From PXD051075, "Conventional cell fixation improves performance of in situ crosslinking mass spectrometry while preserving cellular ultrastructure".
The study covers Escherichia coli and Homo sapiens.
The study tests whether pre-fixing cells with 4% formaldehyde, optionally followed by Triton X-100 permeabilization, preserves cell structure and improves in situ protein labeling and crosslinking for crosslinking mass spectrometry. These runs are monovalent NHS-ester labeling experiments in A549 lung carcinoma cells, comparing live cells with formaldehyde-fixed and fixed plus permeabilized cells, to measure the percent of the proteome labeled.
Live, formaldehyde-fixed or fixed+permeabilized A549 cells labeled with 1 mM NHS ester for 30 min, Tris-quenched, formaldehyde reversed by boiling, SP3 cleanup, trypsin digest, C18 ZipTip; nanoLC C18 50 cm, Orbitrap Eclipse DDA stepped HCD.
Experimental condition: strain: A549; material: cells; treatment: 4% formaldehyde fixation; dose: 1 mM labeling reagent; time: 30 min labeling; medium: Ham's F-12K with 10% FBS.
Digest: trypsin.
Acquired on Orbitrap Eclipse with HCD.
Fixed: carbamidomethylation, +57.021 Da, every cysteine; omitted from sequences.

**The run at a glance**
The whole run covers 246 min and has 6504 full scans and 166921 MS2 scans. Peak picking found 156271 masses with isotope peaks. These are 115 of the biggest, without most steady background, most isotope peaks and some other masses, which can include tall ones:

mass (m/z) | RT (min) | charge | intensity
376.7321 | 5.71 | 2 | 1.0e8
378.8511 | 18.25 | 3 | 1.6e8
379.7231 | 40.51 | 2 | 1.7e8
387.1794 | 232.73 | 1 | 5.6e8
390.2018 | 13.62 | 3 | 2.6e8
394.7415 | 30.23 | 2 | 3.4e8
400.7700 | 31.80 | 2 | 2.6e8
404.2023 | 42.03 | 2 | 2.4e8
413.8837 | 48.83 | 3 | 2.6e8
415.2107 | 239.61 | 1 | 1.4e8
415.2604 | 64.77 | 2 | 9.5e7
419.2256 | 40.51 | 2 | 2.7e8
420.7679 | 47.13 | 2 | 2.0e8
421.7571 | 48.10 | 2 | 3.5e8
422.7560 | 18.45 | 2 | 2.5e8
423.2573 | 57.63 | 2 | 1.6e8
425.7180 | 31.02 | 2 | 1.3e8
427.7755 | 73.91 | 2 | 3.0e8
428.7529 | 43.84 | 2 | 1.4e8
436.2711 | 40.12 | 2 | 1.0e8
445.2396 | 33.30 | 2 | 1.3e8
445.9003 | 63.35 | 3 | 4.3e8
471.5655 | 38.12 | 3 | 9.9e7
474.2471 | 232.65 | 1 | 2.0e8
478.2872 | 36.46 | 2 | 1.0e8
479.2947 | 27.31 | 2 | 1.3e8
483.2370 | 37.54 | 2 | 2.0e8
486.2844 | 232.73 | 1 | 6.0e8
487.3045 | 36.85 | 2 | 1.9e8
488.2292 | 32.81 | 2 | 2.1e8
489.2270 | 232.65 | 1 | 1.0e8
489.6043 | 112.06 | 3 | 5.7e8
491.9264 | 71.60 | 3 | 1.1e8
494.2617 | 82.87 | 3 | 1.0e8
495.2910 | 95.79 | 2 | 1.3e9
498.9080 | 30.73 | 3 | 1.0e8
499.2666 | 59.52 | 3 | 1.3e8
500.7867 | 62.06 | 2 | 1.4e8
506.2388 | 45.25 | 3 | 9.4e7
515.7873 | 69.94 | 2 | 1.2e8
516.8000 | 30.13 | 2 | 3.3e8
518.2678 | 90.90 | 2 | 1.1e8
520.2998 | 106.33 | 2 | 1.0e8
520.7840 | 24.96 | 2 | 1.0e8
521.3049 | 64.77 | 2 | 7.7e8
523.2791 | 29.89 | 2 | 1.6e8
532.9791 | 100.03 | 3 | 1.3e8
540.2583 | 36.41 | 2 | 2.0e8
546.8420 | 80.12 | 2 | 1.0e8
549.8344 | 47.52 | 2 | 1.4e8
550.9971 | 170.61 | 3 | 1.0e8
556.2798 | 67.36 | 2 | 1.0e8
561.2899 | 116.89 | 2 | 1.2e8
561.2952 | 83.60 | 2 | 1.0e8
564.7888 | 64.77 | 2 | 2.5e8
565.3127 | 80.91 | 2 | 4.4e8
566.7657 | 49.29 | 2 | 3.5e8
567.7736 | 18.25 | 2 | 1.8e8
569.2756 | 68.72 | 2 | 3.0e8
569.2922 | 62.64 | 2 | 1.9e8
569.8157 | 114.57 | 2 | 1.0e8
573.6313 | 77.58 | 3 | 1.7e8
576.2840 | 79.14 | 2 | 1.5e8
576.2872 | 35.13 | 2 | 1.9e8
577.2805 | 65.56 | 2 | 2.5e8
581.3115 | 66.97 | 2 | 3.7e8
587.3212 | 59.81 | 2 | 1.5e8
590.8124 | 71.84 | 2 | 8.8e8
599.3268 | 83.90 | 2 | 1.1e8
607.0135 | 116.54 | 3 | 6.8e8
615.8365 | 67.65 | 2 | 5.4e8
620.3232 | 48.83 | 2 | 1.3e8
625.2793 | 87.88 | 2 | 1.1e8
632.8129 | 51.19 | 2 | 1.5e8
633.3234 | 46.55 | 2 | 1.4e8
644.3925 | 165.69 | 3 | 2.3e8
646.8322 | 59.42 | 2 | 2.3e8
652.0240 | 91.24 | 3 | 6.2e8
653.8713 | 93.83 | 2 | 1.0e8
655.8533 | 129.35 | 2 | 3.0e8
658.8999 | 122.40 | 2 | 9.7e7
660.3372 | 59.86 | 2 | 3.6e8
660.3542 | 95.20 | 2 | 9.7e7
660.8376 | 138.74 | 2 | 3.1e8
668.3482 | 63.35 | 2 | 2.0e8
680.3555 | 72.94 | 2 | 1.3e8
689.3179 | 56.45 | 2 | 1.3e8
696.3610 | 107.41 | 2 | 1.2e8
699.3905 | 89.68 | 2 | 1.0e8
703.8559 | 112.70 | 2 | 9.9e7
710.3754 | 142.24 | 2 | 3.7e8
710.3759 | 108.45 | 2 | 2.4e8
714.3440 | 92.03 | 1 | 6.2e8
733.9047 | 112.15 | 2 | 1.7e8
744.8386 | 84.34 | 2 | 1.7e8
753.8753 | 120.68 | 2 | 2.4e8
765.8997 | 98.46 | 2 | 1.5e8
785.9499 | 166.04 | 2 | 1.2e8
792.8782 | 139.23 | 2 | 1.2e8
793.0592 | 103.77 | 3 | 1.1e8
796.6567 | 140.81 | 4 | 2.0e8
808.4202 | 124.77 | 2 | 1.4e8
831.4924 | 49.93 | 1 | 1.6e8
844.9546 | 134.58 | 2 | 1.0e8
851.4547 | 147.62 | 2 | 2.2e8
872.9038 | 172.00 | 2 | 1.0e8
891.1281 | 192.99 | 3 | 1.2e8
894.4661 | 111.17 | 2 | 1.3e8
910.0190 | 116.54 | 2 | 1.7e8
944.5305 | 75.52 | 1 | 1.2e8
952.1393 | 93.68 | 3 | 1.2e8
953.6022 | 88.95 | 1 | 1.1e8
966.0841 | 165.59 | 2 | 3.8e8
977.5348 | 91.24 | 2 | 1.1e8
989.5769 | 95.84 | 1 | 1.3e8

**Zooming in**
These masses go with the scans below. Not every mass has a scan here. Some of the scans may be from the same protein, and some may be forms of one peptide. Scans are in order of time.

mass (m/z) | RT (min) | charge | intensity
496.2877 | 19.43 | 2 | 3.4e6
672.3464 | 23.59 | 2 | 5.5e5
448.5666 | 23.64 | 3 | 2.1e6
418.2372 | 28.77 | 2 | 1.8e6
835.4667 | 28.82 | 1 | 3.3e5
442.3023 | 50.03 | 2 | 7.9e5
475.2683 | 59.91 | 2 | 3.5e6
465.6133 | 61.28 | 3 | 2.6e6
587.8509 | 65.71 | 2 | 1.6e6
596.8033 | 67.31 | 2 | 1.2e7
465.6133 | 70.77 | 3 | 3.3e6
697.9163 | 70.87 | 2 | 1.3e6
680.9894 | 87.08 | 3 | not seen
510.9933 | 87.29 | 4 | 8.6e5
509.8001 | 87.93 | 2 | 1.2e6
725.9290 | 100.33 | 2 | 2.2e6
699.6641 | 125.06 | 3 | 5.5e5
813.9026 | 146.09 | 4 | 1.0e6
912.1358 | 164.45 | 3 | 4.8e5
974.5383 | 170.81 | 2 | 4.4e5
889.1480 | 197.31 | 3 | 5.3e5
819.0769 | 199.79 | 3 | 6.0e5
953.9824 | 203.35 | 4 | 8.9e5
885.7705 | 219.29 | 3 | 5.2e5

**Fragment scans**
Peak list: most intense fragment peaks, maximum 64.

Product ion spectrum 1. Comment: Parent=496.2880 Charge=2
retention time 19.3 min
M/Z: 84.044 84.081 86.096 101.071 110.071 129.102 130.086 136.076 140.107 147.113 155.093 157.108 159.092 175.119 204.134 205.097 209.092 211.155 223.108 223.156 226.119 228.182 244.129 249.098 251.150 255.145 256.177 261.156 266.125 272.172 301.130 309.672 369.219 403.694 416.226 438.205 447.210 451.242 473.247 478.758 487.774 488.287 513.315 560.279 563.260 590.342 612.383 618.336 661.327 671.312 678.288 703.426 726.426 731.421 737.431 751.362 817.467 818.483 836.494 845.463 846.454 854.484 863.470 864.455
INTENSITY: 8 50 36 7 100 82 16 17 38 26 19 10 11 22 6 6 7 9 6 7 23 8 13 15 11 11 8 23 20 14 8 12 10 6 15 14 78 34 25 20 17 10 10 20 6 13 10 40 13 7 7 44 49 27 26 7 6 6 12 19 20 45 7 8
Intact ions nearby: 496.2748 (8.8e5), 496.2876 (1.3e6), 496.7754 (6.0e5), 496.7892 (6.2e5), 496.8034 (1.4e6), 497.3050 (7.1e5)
Call: RGYGK[+56.0262]INK
Confidence: 40%
From: Large ribosomal subunit protein uL30 (RPL7, P18124), if the peptide is right
Ions assigned: y1-18 at 129.102, immonium K-17 at 84.081, a6 at 703.426, b5 at 618.336, immonium L/I at 86.096, b6 at 731.421, y1 at 147.113, y2 at 261.156, b7 at 845.463, precursor-17(2+) at 487.774, immonium Y at 136.076, y1-17 at 130.086, a5 at 590.342, y2-17 at 244.129, b5(2+) at 309.672, a7 at 817.467

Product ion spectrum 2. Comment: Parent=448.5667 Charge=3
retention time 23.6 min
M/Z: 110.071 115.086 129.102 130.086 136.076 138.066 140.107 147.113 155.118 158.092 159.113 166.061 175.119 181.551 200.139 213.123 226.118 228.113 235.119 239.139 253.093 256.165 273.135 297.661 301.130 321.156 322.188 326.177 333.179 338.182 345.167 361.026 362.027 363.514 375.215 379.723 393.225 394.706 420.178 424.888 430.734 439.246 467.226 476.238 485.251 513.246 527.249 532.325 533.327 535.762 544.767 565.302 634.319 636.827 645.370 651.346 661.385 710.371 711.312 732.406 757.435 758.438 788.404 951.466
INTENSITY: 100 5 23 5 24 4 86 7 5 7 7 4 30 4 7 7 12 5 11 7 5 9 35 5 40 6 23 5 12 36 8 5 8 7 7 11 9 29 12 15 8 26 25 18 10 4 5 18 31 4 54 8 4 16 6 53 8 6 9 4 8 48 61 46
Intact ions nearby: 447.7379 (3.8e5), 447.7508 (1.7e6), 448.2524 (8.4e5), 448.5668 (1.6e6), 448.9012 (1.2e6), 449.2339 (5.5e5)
Call: AK[+56.0262]HYHK[+56.0262]EYR
Confidence: 90%
From: Large ribosomal subunit protein uL30 (RPL7, P18124)
Ions assigned: immonium H at 110.071, y5 at 788.404, y7(2+) at 544.767, y4 at 651.346, y6 at 951.466, internal HY at 301.130, y2 at 338.182, internal HY-28 at 273.135, y1 at 175.119, y5(2+) at 394.706, y3 at 467.226, immonium Y at 136.076, internal K[+56.0262]H at 322.188, y6(2+) at 476.238, y8(2+) at 636.827, y8(3+) at 424.888, internal K[+56.0262]HY at 485.251, b2 at 256.165, b3 at 393.225, y7(3+) at 363.514, b3-18 at 375.215, y1-17 at 158.092, b2-17 at 239.139, y2-17 at 321.156, y4(2+) at 326.177, y4-17 at 634.319, y7-18(2+) at 535.762

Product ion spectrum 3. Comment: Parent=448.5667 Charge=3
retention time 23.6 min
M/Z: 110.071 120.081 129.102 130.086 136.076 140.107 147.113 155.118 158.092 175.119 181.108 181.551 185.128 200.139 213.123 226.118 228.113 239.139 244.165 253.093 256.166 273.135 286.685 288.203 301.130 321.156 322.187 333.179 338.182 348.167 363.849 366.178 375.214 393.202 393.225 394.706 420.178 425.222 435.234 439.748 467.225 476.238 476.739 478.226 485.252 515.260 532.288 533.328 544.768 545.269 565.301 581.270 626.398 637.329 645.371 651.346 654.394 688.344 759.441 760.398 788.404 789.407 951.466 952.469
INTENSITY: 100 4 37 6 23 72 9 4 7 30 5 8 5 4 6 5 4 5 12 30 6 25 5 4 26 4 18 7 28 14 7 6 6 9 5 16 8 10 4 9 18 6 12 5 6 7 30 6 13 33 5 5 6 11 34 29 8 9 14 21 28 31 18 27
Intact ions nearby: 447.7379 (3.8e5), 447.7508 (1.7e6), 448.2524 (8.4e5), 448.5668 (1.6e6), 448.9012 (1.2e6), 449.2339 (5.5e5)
Same precursor as scan 2 and at about the same time. The peaks in common include that scan's y2, y3, y4, y5, y5(2+), y6, y6(2+) and y7(2+).
Call: AK[+56.0262]HYHK[+56.0262]EYR
Confidence: 85%
From: Large ribosomal subunit protein uL30 (RPL7, P18124)
Ions assigned: immonium H at 110.071, y1 at 175.119, y4 at 651.346, y5 at 788.404, y2 at 338.182, immonium Y at 136.076, y6 at 951.466, y3 at 467.225, y5(2+) at 394.706, y7(2+) at 544.768, y1-17 at 158.092, y6(2+) at 476.238, internal K[+56.0262]HY at 485.252, b2 at 256.166, b3-18 at 375.214, b3 at 393.225, b2-17 at 239.139, y2-17 at 321.156

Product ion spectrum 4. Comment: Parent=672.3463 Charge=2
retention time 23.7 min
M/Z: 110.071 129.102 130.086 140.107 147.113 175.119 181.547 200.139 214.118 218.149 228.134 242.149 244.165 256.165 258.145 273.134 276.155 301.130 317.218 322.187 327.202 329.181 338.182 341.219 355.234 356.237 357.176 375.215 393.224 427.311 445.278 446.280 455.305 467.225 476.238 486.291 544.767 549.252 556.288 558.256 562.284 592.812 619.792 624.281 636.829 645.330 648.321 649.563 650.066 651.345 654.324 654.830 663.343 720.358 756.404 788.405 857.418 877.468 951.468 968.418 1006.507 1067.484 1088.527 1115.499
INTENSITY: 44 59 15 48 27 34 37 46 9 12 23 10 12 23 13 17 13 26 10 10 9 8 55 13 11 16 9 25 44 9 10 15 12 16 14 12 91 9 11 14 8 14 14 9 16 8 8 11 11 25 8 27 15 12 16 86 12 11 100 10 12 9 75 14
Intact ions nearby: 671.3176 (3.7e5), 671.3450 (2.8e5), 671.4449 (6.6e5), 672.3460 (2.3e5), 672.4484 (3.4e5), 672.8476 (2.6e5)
Same neutral mass as scan 2, at another charge and at about the same time. Shared peaks include scan 2's y2, y3, y4, y5, y6, y6(2+), y7(2+) and y8(2+).
Call: AK[+56.0262]HYHK[+56.0262]EYR
Confidence: 90%
From: Large ribosomal subunit protein uL30 (RPL7, P18124)
Ions assigned: y6 at 951.468, y7(2+) at 544.767, y5 at 788.405, y7 at 1088.527, y2 at 338.182, immonium H at 110.071, b3 at 393.224, y1 at 175.119, internal HY at 301.130, b3-18 at 375.215, y4 at 651.345, b2 at 256.165, internal HY-28 at 273.134, y3 at 467.225, y8(2+) at 636.829, precursor-18(2+) at 663.343, y6(2+) at 476.238, b7 at 1006.507, b6 at 877.468, b4 at 556.288, internal K[+56.0262]H at 322.187

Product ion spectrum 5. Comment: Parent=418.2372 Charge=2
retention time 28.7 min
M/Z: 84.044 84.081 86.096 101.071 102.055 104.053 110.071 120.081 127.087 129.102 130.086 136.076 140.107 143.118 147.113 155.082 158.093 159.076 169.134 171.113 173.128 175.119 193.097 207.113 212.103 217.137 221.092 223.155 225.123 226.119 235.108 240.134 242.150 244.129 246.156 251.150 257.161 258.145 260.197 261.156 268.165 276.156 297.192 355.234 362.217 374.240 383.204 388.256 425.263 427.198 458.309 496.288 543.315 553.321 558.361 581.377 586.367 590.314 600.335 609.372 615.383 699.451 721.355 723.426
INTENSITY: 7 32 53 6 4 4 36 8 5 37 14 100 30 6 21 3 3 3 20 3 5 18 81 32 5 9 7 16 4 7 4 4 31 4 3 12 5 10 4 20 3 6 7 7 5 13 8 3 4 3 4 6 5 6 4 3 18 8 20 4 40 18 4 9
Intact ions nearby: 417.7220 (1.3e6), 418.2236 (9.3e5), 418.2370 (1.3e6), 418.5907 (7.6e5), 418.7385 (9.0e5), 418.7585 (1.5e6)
Call: GYGK[+56.0262]INK
Confidence: 90%
From: Large ribosomal subunit protein uL30 (RPL7, P18124)
Ions assigned: immonium Y at 136.076, a2 at 193.097, immonium L/I at 86.096, y5 at 615.383, y1-18 at 129.102, immonium K-17 at 84.081, internal GK[+56.0262] at 242.150, y1 at 147.113, y2 at 261.156, y1-17 at 130.086, y3 at 374.240, b2 at 221.092, internal GK[+56.0262]I at 355.234, y2-17 at 244.129, y4 at 558.361

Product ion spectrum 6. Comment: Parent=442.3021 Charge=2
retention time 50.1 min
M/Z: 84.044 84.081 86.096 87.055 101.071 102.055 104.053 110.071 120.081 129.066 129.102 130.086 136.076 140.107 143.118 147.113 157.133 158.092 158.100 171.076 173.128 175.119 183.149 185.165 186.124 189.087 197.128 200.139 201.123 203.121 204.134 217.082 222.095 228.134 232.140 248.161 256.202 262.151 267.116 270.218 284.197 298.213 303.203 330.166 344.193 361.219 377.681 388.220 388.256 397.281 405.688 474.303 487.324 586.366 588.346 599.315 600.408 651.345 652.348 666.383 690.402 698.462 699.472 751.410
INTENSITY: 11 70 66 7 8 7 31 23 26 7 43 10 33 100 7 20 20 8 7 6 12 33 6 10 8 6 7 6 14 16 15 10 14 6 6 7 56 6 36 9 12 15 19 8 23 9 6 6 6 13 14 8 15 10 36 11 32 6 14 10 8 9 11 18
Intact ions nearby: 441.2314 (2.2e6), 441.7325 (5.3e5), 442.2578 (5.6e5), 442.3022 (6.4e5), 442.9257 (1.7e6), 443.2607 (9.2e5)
Call: K[+56.0262]VIK[+56.0262]VGK
Confidence: 90%
From: Isocitrate dehydrogenase [NAD] subunit beta, mitochondrial (IDH3B, O43837)
Ions assigned: immonium K-17 at 84.081, immonium L/I at 86.096, a2 at 256.202, y1-18 at 129.102, y5 at 600.408, y1 at 147.113, a1 at 157.133, y3 at 303.203, y2 at 204.134, y4 at 487.324, b3 at 397.281, b2 at 284.197, y6 at 699.472, y1-17 at 130.086, y2-18 at 186.124

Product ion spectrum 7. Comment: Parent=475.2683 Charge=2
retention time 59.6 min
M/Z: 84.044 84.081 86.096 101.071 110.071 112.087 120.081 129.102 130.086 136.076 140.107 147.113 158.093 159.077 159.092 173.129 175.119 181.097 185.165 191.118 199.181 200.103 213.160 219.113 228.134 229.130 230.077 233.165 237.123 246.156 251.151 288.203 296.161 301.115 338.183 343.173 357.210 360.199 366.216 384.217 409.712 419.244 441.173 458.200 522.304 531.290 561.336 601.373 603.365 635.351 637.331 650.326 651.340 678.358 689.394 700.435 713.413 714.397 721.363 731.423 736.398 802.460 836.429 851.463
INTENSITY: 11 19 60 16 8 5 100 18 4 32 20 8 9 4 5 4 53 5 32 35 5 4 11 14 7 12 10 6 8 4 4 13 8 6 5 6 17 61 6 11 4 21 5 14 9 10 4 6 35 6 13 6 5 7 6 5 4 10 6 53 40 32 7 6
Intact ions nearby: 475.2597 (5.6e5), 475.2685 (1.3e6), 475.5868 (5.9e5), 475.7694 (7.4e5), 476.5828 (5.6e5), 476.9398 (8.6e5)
Call: FAQK[+56.0262]MLR
Confidence: 90%
From: Large ribosomal subunit protein uL30 (RPL7, P18124)
Ions assigned: immonium F at 120.081, immonium L/I at 86.096, y5 at 731.423, y1 at 175.119, y4 at 603.365, a2 at 191.118, y6 at 802.460, y3 at 419.244, immonium Q at 101.071, b2 at 219.113, y2 at 288.203, immonium Q-17 at 84.044, y5-17 at 714.397, b4 at 531.290, y1-17 at 158.093, y5(2+) at 366.216, immonium R-17 at 112.087, internal AQ at 200.103

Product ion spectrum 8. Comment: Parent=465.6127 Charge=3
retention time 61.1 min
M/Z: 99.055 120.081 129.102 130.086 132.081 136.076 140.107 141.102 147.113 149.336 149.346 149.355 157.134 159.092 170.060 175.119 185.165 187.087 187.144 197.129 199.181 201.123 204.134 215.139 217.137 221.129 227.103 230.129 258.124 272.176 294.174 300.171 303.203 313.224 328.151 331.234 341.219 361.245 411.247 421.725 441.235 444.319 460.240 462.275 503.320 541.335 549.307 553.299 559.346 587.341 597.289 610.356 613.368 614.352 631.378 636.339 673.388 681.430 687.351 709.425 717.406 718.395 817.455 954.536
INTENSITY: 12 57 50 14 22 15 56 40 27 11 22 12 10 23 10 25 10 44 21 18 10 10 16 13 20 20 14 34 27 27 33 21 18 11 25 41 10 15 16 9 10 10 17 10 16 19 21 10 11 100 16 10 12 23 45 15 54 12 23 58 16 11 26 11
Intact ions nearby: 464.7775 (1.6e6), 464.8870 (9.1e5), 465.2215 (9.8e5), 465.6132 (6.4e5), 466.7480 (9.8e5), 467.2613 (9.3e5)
Call: K[+56.0262]KEVPAVPETLK
Confidence: 75%
Also possible: KK[+56.0262]EVPAVPETLK (prob. 15%)
These differ only in where the modification sits.
From: Large ribosomal subunit protein uL30 (RPL7, P18124)
Ions assigned under the best match: y5 at 587.341, b6 at 709.425, y1-18 at 129.102, y5(2+) at 294.174, y1 at 147.113, b4 at 541.335, y3 at 361.245, y1-17 at 130.086, a6 at 681.430, b2 at 313.224, a1 at 157.134

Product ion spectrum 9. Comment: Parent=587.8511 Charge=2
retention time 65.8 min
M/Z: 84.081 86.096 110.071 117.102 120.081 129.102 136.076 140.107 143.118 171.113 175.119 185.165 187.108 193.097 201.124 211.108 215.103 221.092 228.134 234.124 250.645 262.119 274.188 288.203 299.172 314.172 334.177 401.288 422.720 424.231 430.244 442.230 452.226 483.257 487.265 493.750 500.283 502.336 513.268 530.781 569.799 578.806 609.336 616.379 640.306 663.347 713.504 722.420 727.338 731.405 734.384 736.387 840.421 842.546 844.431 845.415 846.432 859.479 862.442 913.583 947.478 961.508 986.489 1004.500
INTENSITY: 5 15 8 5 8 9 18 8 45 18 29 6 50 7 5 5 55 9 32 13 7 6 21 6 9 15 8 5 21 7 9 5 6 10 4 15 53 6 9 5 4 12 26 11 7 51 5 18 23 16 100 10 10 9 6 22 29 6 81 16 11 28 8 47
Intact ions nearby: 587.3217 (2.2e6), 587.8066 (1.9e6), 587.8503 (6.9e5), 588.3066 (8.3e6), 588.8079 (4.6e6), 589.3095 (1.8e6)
Call: NFAELKIK[+56.0262]R
Confidence: 25%
Also possible: NFAELK[+56.0262]IKR (prob. 10%)
These differ only in where the modification sits.
From: Large ribosomal subunit protein uL30 (RPL7, P18124), if the peptide is right
Ions assigned under the best match: y1 at 175.119, y7 at 913.583, immonium L/I at 86.096, a2 at 234.124, y6 at 842.546, immonium F at 120.081, b2 at 262.119, y5 at 713.504, immonium K-17 at 84.081

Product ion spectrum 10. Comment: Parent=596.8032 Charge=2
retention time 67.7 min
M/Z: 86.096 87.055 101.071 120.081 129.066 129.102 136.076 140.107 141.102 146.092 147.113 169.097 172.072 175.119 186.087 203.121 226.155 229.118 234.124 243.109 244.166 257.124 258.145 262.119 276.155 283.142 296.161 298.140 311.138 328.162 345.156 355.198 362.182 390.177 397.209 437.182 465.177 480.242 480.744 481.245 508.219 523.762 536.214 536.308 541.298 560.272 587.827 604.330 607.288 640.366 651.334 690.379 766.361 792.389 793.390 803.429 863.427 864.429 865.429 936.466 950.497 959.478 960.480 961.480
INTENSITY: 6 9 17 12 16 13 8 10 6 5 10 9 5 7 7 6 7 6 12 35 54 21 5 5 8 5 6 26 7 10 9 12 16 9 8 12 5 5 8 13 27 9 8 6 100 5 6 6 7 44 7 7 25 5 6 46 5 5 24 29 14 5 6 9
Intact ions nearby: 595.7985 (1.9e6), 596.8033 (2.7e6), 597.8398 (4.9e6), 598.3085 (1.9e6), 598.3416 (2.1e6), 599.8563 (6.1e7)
Call: AGNFYVPAEPK
Confidence: 99%
From: Large ribosomal subunit protein uL30 (RPL7, P18124)
Ions assigned: y5 at 541.298, y2 at 244.166, y7 at 803.429, y6 at 640.366, b3 at 243.109, internal PAE at 298.140, a2 at 101.071, a4 at 362.182, b2 at 129.066, y8 at 950.497, y1-18 at 129.102, internal NF-28 at 234.124, immonium F at 120.081, y3-18 at 355.198, y1 at 147.113, internal PA at 169.097, b4 at 390.177, immonium N at 87.055, immonium Y at 136.076, internal VPAE at 397.209, b5-17 at 536.214, y2-18 at 226.155, internal FY at 311.138, internal PA-28 at 141.102, internal FY-28 at 283.142, internal NF at 262.119, internal GN at 172.072

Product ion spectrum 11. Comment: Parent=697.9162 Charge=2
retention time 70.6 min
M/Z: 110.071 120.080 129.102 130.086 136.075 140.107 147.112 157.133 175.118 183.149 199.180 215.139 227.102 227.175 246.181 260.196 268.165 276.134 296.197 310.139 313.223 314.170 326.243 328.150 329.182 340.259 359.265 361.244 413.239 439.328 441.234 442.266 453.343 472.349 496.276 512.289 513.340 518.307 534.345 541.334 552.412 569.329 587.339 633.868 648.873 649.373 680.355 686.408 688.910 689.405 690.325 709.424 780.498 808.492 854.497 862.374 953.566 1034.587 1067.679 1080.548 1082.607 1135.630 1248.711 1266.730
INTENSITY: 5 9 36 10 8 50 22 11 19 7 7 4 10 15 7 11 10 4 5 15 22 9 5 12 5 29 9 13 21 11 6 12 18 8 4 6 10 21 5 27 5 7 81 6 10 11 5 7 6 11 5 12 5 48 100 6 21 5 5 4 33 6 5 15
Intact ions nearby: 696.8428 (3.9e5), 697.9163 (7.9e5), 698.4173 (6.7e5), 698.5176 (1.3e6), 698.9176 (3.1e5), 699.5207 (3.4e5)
Call: KK[+56.0262]EVPAVPETLK
Confidence: 90%
From: Large ribosomal subunit protein uL30 (RPL7, P18124)
Ions assigned: y8 at 854.497, y5 at 587.339, b7 at 808.492, y1-18 at 129.102, y10 at 1082.607, b4 at 541.334, y1 at 147.112, b2 at 313.223, internal K[+56.0262]EV at 413.239, y9 at 953.566, y11 at 1266.730, internal PET-18 at 310.139, y3 at 361.244, internal PET at 328.150, b3 at 442.266, b6 at 709.424, precursor-17(2+) at 689.405, y2 at 260.196, internal PE at 227.102, y1-17 at 130.086, a4 at 513.340, internal VPA at 268.165, internal K[+56.0262]E at 314.170, y5-18 at 569.329, y6 at 686.408, b10 at 1135.630, precursor-18(2+) at 688.910, y11(2+) at 633.868, internal PETL at 441.234, b2-17 at 296.197, a7 at 780.498, b11 at 1248.711, b9 at 1034.587, internal TL at 215.139

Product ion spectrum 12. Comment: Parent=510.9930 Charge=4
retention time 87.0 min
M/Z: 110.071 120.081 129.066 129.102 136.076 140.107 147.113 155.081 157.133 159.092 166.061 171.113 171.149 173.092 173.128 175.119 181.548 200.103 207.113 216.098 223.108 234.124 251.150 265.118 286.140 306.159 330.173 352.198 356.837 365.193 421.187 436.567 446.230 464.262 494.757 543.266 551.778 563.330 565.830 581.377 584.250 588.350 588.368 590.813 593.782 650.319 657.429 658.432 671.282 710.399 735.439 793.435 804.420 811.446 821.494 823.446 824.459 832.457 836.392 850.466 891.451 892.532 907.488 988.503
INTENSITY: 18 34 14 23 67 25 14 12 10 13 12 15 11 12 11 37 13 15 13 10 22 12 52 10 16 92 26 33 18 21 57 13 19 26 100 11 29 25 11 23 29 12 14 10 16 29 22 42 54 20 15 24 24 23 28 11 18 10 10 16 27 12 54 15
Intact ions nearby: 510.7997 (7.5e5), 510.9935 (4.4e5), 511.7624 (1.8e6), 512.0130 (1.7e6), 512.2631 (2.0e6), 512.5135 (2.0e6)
Call: IHTPMEYKGELASYDMR
Confidence: 99%
From: Isocitrate dehydrogenase [NAD] subunit beta, mitochondrial (IDH3B, O43837)
Ions assigned: y2 at 306.159, immonium Y at 136.076, y3 at 421.187, y5 at 671.282, b2 at 251.150, y1 at 175.119, b3 at 352.198, b11(2+) at 650.319, y4 at 584.250, immonium H at 110.071, b10(2+) at 593.782

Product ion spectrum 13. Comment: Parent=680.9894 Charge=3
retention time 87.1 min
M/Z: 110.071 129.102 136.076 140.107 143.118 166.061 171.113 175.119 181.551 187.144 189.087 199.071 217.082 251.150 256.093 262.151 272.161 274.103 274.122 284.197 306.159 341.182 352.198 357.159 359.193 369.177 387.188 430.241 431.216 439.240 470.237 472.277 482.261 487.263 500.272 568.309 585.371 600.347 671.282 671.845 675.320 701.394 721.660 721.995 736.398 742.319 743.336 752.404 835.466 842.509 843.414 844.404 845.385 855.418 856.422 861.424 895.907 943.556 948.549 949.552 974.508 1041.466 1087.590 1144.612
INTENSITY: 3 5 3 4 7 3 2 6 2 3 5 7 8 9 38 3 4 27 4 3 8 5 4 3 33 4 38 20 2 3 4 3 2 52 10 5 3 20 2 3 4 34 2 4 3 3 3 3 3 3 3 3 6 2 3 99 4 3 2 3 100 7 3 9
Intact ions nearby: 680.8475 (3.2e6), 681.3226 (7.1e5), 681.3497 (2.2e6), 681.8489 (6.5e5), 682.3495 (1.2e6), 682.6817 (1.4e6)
The same neutral mass as scan 12, in a different charge state and at about the same time. Shared peaks include that scan's b2, b3, y1, y2 and y5.
Call: IHTPMEYKGELASYDMR
Confidence: 90%
From: Isocitrate dehydrogenase [NAD] subunit beta, mitochondrial (IDH3B, O43837)
Ions assigned: b2 at 251.150, y2 at 306.159, y9 at 1041.466, y1 at 175.119, y14(2+) at 845.385, y15(2+) at 895.907, b3 at 352.198, precursor-17(3+) at 675.320, immonium H at 110.071, y6 at 742.319, immonium Y at 136.076, y5 at 671.282

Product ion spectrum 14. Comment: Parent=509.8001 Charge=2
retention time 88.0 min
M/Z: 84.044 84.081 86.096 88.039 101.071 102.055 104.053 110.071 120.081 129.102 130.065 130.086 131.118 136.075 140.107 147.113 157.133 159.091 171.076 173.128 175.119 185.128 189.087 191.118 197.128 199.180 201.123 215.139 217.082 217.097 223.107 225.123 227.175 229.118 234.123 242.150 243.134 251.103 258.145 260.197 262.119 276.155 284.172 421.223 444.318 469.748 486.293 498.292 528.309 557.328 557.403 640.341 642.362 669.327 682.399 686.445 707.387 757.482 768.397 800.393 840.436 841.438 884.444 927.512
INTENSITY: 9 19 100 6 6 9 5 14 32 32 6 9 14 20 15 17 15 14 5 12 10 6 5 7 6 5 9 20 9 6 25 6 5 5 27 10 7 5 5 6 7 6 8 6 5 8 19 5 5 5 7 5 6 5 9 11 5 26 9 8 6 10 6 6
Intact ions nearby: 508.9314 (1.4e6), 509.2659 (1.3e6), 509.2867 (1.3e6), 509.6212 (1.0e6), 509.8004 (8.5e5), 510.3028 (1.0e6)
Call: NFAELK[+56.0262]IK
Confidence: 75%
From: Large ribosomal subunit protein uL30 (RPL7, P18124), if the peptide is right
Ions assigned: immonium L/I at 86.096, y1-18 at 129.102, immonium F at 120.081, a2 at 234.123, y6 at 757.482, immonium K-17 at 84.081, y1 at 147.113, y5 at 686.445, y1-17 at 130.086, immonium E-18 at 84.044, immonium E at 102.055, y4 at 557.403, b2 at 262.119, y2 at 260.197, y3 at 444.318, internal AELK[+56.0262] at 498.292

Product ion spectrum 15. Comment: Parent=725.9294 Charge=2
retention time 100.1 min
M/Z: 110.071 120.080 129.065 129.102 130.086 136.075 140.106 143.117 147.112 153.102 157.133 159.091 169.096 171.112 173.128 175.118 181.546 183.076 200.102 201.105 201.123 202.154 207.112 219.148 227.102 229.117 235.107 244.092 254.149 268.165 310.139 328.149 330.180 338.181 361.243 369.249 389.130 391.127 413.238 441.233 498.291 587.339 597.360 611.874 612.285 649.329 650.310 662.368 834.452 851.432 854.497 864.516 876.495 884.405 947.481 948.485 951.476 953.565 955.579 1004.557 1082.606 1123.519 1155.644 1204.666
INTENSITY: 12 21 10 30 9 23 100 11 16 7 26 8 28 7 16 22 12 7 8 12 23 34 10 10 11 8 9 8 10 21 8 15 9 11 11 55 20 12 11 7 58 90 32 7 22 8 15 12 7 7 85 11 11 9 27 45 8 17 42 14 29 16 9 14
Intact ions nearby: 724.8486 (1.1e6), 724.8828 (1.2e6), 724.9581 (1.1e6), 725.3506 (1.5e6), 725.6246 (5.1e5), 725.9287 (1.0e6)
Against scan 11, this peptide measures about 56.03 Da heavier. Recurring here: scan 11's y1, y3, y5, y8, y9 and y10. Moved by the same mass: that scan's b2 to 369.249, b3 to 498.291, b4 to 597.360, b7 to 864.516.
Call: K[+56.0262]K[+56.0262]EVPAVPETLK
Confidence: 90%
From: Large ribosomal subunit protein uL30 (RPL7, P18124)
Ions assigned: y5 at 587.339, y8 at 854.497, b3 at 498.291, b2 at 369.249, b4 at 597.360, y1-18 at 129.102, y10 at 1082.606, a1 at 157.133, internal VPA at 268.165, y9 at 953.565, y1 at 147.112, internal PET at 328.149, b7 at 864.516, internal K[+56.0262]EV at 413.238, y3 at 361.243, y1-17 at 130.086, internal PET-18 at 310.139, internal PETL at 441.233

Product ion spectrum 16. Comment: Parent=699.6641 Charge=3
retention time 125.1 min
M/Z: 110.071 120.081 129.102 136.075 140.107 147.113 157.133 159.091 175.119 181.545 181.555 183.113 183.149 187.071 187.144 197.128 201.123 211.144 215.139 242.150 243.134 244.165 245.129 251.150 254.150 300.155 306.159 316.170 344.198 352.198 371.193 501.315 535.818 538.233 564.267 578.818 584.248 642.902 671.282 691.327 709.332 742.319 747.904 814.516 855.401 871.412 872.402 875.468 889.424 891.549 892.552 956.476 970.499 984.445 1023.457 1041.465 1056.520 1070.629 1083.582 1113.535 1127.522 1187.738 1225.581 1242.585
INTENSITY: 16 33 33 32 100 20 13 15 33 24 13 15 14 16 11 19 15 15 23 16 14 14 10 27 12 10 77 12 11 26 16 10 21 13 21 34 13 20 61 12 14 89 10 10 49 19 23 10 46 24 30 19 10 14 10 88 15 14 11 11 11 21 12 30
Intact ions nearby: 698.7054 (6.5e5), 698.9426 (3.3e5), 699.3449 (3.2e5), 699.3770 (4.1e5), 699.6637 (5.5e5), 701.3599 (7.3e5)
Compared with scan 13, this peptide measures about 56.02 Da heavier. Shared peaks include that scan's b2, b3, y1, y2, y5, y6 and y9.
Call: IHTPMEYK[+56.0262]GELASYDMR
Confidence: 90%
From: Isocitrate dehydrogenase [NAD] subunit beta, mitochondrial (IDH3B, O43837)
Ions assigned: y6 at 742.319, y9 at 1041.465, y2 at 306.159, y5 at 671.282, y7 at 855.401, y1 at 175.119, immonium Y at 136.075, b10 at 1242.585, b2 at 251.150, b3 at 352.198, b7 at 872.402, internal EL-28 at 215.139, internal K[+56.0262]GE at 371.193, immonium H at 110.071, internal K[+56.0262]G at 242.150, internal GE at 187.071, b8 at 1056.520, y8 at 984.445, b6 at 709.332, internal EL at 243.134, y4 at 584.248, b6-18 at 691.327, y10 at 1225.581, b9 at 1113.535, internal GEL at 300.155, y9-18 at 1023.457

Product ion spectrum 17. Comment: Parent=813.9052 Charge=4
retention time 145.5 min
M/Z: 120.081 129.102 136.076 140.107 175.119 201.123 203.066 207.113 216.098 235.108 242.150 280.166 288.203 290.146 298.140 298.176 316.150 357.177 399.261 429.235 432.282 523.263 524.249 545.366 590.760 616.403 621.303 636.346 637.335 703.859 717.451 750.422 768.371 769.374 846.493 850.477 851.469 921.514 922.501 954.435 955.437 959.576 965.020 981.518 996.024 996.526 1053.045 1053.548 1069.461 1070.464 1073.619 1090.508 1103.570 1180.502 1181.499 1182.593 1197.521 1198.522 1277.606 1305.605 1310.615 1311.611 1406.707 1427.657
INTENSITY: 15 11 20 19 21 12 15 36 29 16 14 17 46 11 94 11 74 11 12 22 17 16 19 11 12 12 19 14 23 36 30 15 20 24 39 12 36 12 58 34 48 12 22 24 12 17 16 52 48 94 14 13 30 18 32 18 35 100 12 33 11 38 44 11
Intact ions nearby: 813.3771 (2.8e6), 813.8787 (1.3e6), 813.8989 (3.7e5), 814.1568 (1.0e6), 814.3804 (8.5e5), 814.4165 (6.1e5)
Call: SQAEDVRVEGSFPVTMLPGDGVGPELMHAVK
Confidence: 60%
From: Isocitrate dehydrogenase [NAD] subunit beta, mitochondrial (IDH3B, O43837), if the peptide is right
Ions assigned: y14 at 1406.707, y14(2+) at 703.859, b12 at 1305.605, b2 at 216.098, y9 at 981.518, immonium F at 120.081, a12 at 1277.606, y1-18 at 129.102
Likely co-fragmented peptide: DSLLQDGEFSMDLR, charge 2, m/z 813.38; its peaks: y1 at 175.119, b2 at 203.066, y2 at 288.203, b3 at 316.150, b4 at 429.235, y5 at 621.303, y6 at 768.371, y8 at 954.435, y9 at 1069.461, y10 at 1197.521

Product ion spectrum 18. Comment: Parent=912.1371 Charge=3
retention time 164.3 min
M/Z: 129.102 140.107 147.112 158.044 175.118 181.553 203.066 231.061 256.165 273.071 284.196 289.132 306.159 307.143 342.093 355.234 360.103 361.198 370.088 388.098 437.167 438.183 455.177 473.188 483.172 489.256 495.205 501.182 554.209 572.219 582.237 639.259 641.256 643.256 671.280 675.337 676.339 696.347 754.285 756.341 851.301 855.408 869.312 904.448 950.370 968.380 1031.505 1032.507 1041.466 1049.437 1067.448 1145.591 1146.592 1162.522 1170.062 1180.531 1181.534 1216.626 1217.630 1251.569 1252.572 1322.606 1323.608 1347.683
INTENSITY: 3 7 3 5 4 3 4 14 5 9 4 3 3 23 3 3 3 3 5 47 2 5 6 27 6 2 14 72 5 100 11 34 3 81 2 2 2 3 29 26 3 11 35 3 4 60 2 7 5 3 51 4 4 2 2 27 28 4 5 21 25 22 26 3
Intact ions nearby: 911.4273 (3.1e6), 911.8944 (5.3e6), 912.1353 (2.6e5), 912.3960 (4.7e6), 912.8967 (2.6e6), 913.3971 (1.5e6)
Call: VAIIGK[+56.0262]IHTPMEYK[+56.0262]GELASYDMR
Confidence: 25%
From: Isocitrate dehydrogenase [NAD] subunit beta, mitochondrial (IDH3B, O43837), if the peptide is right
Ions assigned: y7 at 855.408, y9 at 1041.466, y1 at 175.118, b3 at 284.196, y2 at 306.159, y2-17 at 289.132, y5 at 671.280

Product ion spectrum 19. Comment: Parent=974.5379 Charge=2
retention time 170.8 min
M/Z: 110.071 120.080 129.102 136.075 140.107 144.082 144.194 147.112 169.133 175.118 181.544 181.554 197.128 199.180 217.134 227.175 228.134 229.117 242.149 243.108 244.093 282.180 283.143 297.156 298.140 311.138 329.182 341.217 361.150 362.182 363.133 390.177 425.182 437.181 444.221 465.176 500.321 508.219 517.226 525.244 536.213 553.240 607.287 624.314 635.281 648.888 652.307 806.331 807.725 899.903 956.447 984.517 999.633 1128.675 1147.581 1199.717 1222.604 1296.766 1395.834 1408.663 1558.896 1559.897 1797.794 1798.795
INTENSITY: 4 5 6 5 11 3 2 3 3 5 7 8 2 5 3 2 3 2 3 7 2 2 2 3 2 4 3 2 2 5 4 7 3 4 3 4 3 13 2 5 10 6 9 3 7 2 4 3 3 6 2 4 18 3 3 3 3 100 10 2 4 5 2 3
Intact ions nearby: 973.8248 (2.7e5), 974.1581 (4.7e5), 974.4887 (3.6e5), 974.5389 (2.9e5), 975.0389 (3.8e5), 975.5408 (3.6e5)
Against scan 10, this peptide measures about 755.47 Da heavier. Shared peaks include scan 10's b3 and b4. Moved by the same mass: scan 10's y2 to 999.633 (y8 here), y5 to 1296.766 (y11 here), y6 to 1395.834 (y12 here), y7 to 1558.896 (y13 here).
Call: AGNFYVPAEPK[+56.0262]LAFVIR
Confidence: 85%
From: Large ribosomal subunit protein uL30 (RPL7, P18124)
Ions assigned: y11 at 1296.766, y8 at 999.633, y12 at 1395.834, b5-17 at 536.213, b3 at 243.108, b6-17 at 635.281, b4 at 390.177, b5 at 553.240, a4 at 362.182, y13 isotope at 1559.897, immonium Y at 136.075, a5 at 525.244, y1 at 175.118, immonium F at 120.080, y13 at 1558.896, internal FY at 311.138, b6 at 652.307, a6 at 624.314, y10 at 1199.717, internal NFY at 425.182, internal VP-28 at 169.133, y8(2+) at 500.321, y9 at 1128.675, internal PAE at 298.140, internal PK[+56.0262] at 282.180, internal VP at 197.128, internal FY-28 at 283.143, y11(2+) at 648.888

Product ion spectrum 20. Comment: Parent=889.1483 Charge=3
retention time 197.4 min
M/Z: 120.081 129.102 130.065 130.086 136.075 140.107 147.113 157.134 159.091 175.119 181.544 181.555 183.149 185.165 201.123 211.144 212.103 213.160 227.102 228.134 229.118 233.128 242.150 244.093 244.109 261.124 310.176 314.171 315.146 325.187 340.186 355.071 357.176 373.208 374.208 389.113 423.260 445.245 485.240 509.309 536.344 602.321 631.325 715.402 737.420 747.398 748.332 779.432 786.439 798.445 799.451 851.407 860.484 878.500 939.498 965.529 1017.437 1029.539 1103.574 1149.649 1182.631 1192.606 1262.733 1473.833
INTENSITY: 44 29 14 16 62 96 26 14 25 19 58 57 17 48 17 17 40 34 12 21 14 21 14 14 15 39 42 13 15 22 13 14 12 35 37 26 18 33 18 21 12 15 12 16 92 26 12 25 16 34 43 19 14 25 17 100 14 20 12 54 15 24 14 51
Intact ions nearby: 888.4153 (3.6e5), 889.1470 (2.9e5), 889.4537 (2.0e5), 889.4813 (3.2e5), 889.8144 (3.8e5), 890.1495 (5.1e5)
Call: IVEPYIAWGYPNLK[+56.0262]SVNELIYK
Confidence: 90%
From: Large ribosomal subunit protein uL30 (RPL7, P18124)
Ions assigned: y8 at 965.529, y12(2+) at 737.420, immonium Y at 136.075, y9 at 1149.649, y12 at 1473.833, a2 at 185.165, y2 at 310.176, internal PN at 212.103, internal PY at 261.124, internal PYI at 374.208, b2 at 213.160, internal PYIA at 445.245, y1-18 at 129.102, y1 at 147.113, immonium W at 159.091, y7 at 878.500, y6 at 779.432, b10 at 1192.606, internal PNL at 325.187, internal PY-28 at 233.128, internal PNLK[+56.0262] at 509.309, internal NL at 228.134, b9 at 1029.539, y3 at 423.260, internal VE-28 at 201.123, b6 at 715.402, b7 at 786.439, y1-17 at 130.086, internal WG at 244.109, b5 at 602.321, internal AWG at 315.146, y7-18 at 860.484, internal NE at 244.093, y10 at 1262.733, internal VE at 229.118, y4 at 536.344, internal NEL at 357.176, internal EP at 227.102, internal PYIAW at 631.325

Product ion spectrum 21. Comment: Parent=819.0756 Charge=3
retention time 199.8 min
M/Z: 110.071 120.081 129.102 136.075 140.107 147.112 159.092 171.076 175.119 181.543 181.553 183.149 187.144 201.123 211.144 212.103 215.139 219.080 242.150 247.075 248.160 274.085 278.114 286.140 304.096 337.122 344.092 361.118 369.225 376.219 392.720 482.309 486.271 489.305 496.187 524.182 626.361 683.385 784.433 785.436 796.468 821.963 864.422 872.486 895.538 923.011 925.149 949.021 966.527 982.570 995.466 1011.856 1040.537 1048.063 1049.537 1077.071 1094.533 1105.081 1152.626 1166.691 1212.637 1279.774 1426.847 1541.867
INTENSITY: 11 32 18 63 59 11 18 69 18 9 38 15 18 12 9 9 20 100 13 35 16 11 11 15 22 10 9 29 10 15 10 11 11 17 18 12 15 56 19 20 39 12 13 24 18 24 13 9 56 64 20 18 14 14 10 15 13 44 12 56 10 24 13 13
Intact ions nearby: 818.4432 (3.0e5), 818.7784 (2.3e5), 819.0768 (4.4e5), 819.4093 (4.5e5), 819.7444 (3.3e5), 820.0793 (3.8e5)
Call: DMGGYSTTTDFIK[+56.0262]SVIGHLQTK
Confidence: 90%
From: Isocitrate dehydrogenase [NAD] subunit beta, mitochondrial (IDH3B, O43837)
Ions assigned: a2 at 219.080, y9 at 982.570, immonium Y at 136.075, y6 at 683.385, y10 at 1166.691, y17(2+) at 966.527, y20(2+) at 1105.081, y7 at 796.468, b2 at 247.075, immonium F at 120.081, b4 at 361.118, y15(2+) at 872.486, y16(2+) at 923.011, y11 at 1279.774, b3 at 304.096, a5 at 496.187, y8 at 895.538, y1-18 at 129.102, y4 at 489.305, y2 at 248.160, y5 at 626.361, y3 at 376.219, y18(2+) at 1048.063, y12 at 1426.847, y13 at 1541.867, internal LQ at 242.150, y14(2+) at 821.963, b5 at 524.182, immonium H at 110.071, y1 at 147.112, internal GGY at 278.114

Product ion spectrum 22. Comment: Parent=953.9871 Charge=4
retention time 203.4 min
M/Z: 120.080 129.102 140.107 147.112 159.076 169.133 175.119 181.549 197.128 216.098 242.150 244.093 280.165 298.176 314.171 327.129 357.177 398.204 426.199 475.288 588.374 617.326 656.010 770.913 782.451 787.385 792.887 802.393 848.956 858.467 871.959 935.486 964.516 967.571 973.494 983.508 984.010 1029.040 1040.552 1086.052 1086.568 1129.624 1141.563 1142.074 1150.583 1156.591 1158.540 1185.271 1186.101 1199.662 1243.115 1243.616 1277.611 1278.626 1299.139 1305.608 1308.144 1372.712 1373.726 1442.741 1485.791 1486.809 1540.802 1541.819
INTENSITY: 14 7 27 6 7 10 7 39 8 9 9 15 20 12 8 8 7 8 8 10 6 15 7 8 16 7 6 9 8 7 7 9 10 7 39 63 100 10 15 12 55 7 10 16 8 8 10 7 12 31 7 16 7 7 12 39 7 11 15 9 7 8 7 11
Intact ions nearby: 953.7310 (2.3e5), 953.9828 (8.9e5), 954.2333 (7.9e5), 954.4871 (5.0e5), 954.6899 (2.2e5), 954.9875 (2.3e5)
Call: SQAEDVRVEGSFPVTMLPGDGVGPELMHAVK[+56.0262]EVFK with an M+1 precursor
Confidence: 35%
Also possible: SQAEDVRVEGSFPVTMLPGDGVGPELMHAVKEVFK[+56.0262] with an M+1 precursor (prob. 5%)
These differ only in where the modification sits.
From: Isocitrate dehydrogenase [NAD] subunit beta, mitochondrial (IDH3B, O43837), if the peptide is right
Ions assigned under the best match: y18(2+) isotope at 984.010, y18(2+) at 983.508, b12 at 1305.608, internal PVT-18 at 280.165, immonium F at 120.080, internal PVT at 298.176, b11 at 1158.540, b2 at 216.098, y13(2+) at 770.913, internal PGDGV at 426.199, y15(2+) at 848.956, y3(2+) at 197.128, internal PGDG at 327.129, y1-18 at 129.102, y13 at 1540.802, y18(3+) at 656.010, a12 at 1277.611, y1 at 147.112, b15-18(2+) at 792.887

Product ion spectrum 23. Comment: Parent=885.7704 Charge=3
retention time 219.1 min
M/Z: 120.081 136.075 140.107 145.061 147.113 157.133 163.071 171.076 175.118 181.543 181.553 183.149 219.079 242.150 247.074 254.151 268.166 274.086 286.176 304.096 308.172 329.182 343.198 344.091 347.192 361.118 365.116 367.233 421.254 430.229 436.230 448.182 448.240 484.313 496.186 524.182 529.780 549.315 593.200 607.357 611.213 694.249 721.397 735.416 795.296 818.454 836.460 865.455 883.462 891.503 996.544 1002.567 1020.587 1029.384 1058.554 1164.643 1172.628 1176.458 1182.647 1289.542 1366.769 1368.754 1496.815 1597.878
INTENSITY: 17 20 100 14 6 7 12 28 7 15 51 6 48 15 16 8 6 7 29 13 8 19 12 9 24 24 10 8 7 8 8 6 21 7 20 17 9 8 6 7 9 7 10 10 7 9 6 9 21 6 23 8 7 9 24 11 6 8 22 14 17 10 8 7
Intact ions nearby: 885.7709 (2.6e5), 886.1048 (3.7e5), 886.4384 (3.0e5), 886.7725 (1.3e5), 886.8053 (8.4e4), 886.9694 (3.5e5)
Against scan 21, this peptide measures about 200.08 Da heavier. Shared peaks include that scan's b2, b3, b4 and b5. Shifted by that mass: scan 21's y1 to 347.192 (y3 here), y2 to 448.240 (y4 here), y6 to 883.462 (y8 here), y7 to 996.544 (y9 here), y9 to 1182.647 (y11 here).
Call: DMGGYSTTTDFIK[+56.0262]SVIGHLQTK[+56.0262]GS
Confidence: 90%
From: Isocitrate dehydrogenase [NAD] subunit beta, mitochondrial (IDH3B, O43837)
Ions assigned: a2 at 219.079, internal TK[+56.0262] at 286.176, y3 at 347.192, b4 at 361.118, y9 at 996.544, y11 at 1182.647, y8 at 883.462, y4 at 448.240, a5 at 496.186, immonium Y at 136.075, y3-18 at 329.182, b5 at 524.182, y12 at 1366.769, immonium F at 120.081, b2 at 247.074, internal LQ at 242.150, b12 at 1289.542, y2-18 at 145.061, b3 at 304.096, internal LQT at 343.198, y2 at 163.071, y11-18 at 1164.643, b10 at 1029.384, y8-18 at 865.455, b6 at 611.213, internal GHLQ at 436.230, internal IGH at 308.172, y4-18 at 430.229, b11 at 1176.458, internal IGHL at 421.254, internal IK[+56.0262]SV at 484.313, b7-18 at 694.249, b8-18 at 795.296, b6-18 at 593.200, internal TK[+56.0262]-18 at 268.166

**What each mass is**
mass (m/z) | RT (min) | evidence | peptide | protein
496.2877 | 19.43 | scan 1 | RGYGK[+56.0262]INK (only a guess) | RPL7, if the peptide is right
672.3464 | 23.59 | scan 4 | AK[+56.0262]HYHK[+56.0262]EYR | RPL7
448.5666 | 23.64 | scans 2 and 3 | AK[+56.0262]HYHK[+56.0262]EYR | RPL7
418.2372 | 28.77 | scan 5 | GYGK[+56.0262]INK | RPL7
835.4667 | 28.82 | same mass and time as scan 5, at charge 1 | GYGK[+56.0262]INK | RPL7
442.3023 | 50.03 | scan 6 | K[+56.0262]VIK[+56.0262]VGK | IDH3B
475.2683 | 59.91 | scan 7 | FAQK[+56.0262]MLR | RPL7
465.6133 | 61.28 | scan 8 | K[+56.0262]KEVPAVPETLK (site uncertain) | RPL7
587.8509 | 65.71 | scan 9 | NFAELKIK[+56.0262]R (only a guess) | RPL7, if the peptide is right
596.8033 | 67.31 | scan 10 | AGNFYVPAEPK | RPL7
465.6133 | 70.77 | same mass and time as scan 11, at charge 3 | KK[+56.0262]EVPAVPETLK | RPL7
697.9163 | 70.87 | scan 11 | KK[+56.0262]EVPAVPETLK | RPL7
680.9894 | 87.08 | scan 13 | IHTPMEYKGELASYDMR | IDH3B
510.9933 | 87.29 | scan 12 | IHTPMEYKGELASYDMR | IDH3B
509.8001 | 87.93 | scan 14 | NFAELK[+56.0262]IK (uncertain) | RPL7, if the peptide is right
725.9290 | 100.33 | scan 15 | K[+56.0262]K[+56.0262]EVPAVPETLK | RPL7
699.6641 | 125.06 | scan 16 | IHTPMEYK[+56.0262]GELASYDMR | IDH3B
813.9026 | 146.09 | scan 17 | SQAEDVRVEGSFPVTMLPGDGVGPELMHAVK (uncertain) | IDH3B, if the peptide is right
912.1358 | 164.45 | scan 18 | VAIIGK[+56.0262]IHTPMEYK[+56.0262]GELASYDMR (only a guess) | IDH3B, if the peptide is right
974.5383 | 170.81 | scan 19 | AGNFYVPAEPK[+56.0262]LAFVIR | RPL7
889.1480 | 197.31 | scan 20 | IVEPYIAWGYPNLK[+56.0262]SVNELIYK | RPL7
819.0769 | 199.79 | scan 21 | DMGGYSTTTDFIK[+56.0262]SVIGHLQTK | IDH3B
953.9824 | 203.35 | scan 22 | SQAEDVRVEGSFPVTMLPGDGVGPELMHAVK[+56.0262]EVFK with an M+1 precursor (only a guess) | IDH3B, if the peptide is right
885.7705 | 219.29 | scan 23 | DMGGYSTTTDFIK[+56.0262]SVIGHLQTK[+56.0262]GS | IDH3B

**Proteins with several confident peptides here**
- Scans 2, 3, 4, 5, 7, 8, 10, 11, 15, 19 and 20: 7 peptides of Large ribosomal subunit protein uL30 (RPL7, P18124). These scans cover residues 8-19, 37-43, 54-62, 78-94, 135-156 and 158-164 of its 248 residues. Scans 1, 9 and 14 may belong here too.
- Scans 6, 12, 13, 16, 21 and 23: 4 peptides of Isocitrate dehydrogenase [NAD] subunit beta, mitochondrial (IDH3B, O43837). These scans cover residues 115-131, 351-357 and 362-385 of its 385 residues. Scans 17, 18 and 22 may belong here too.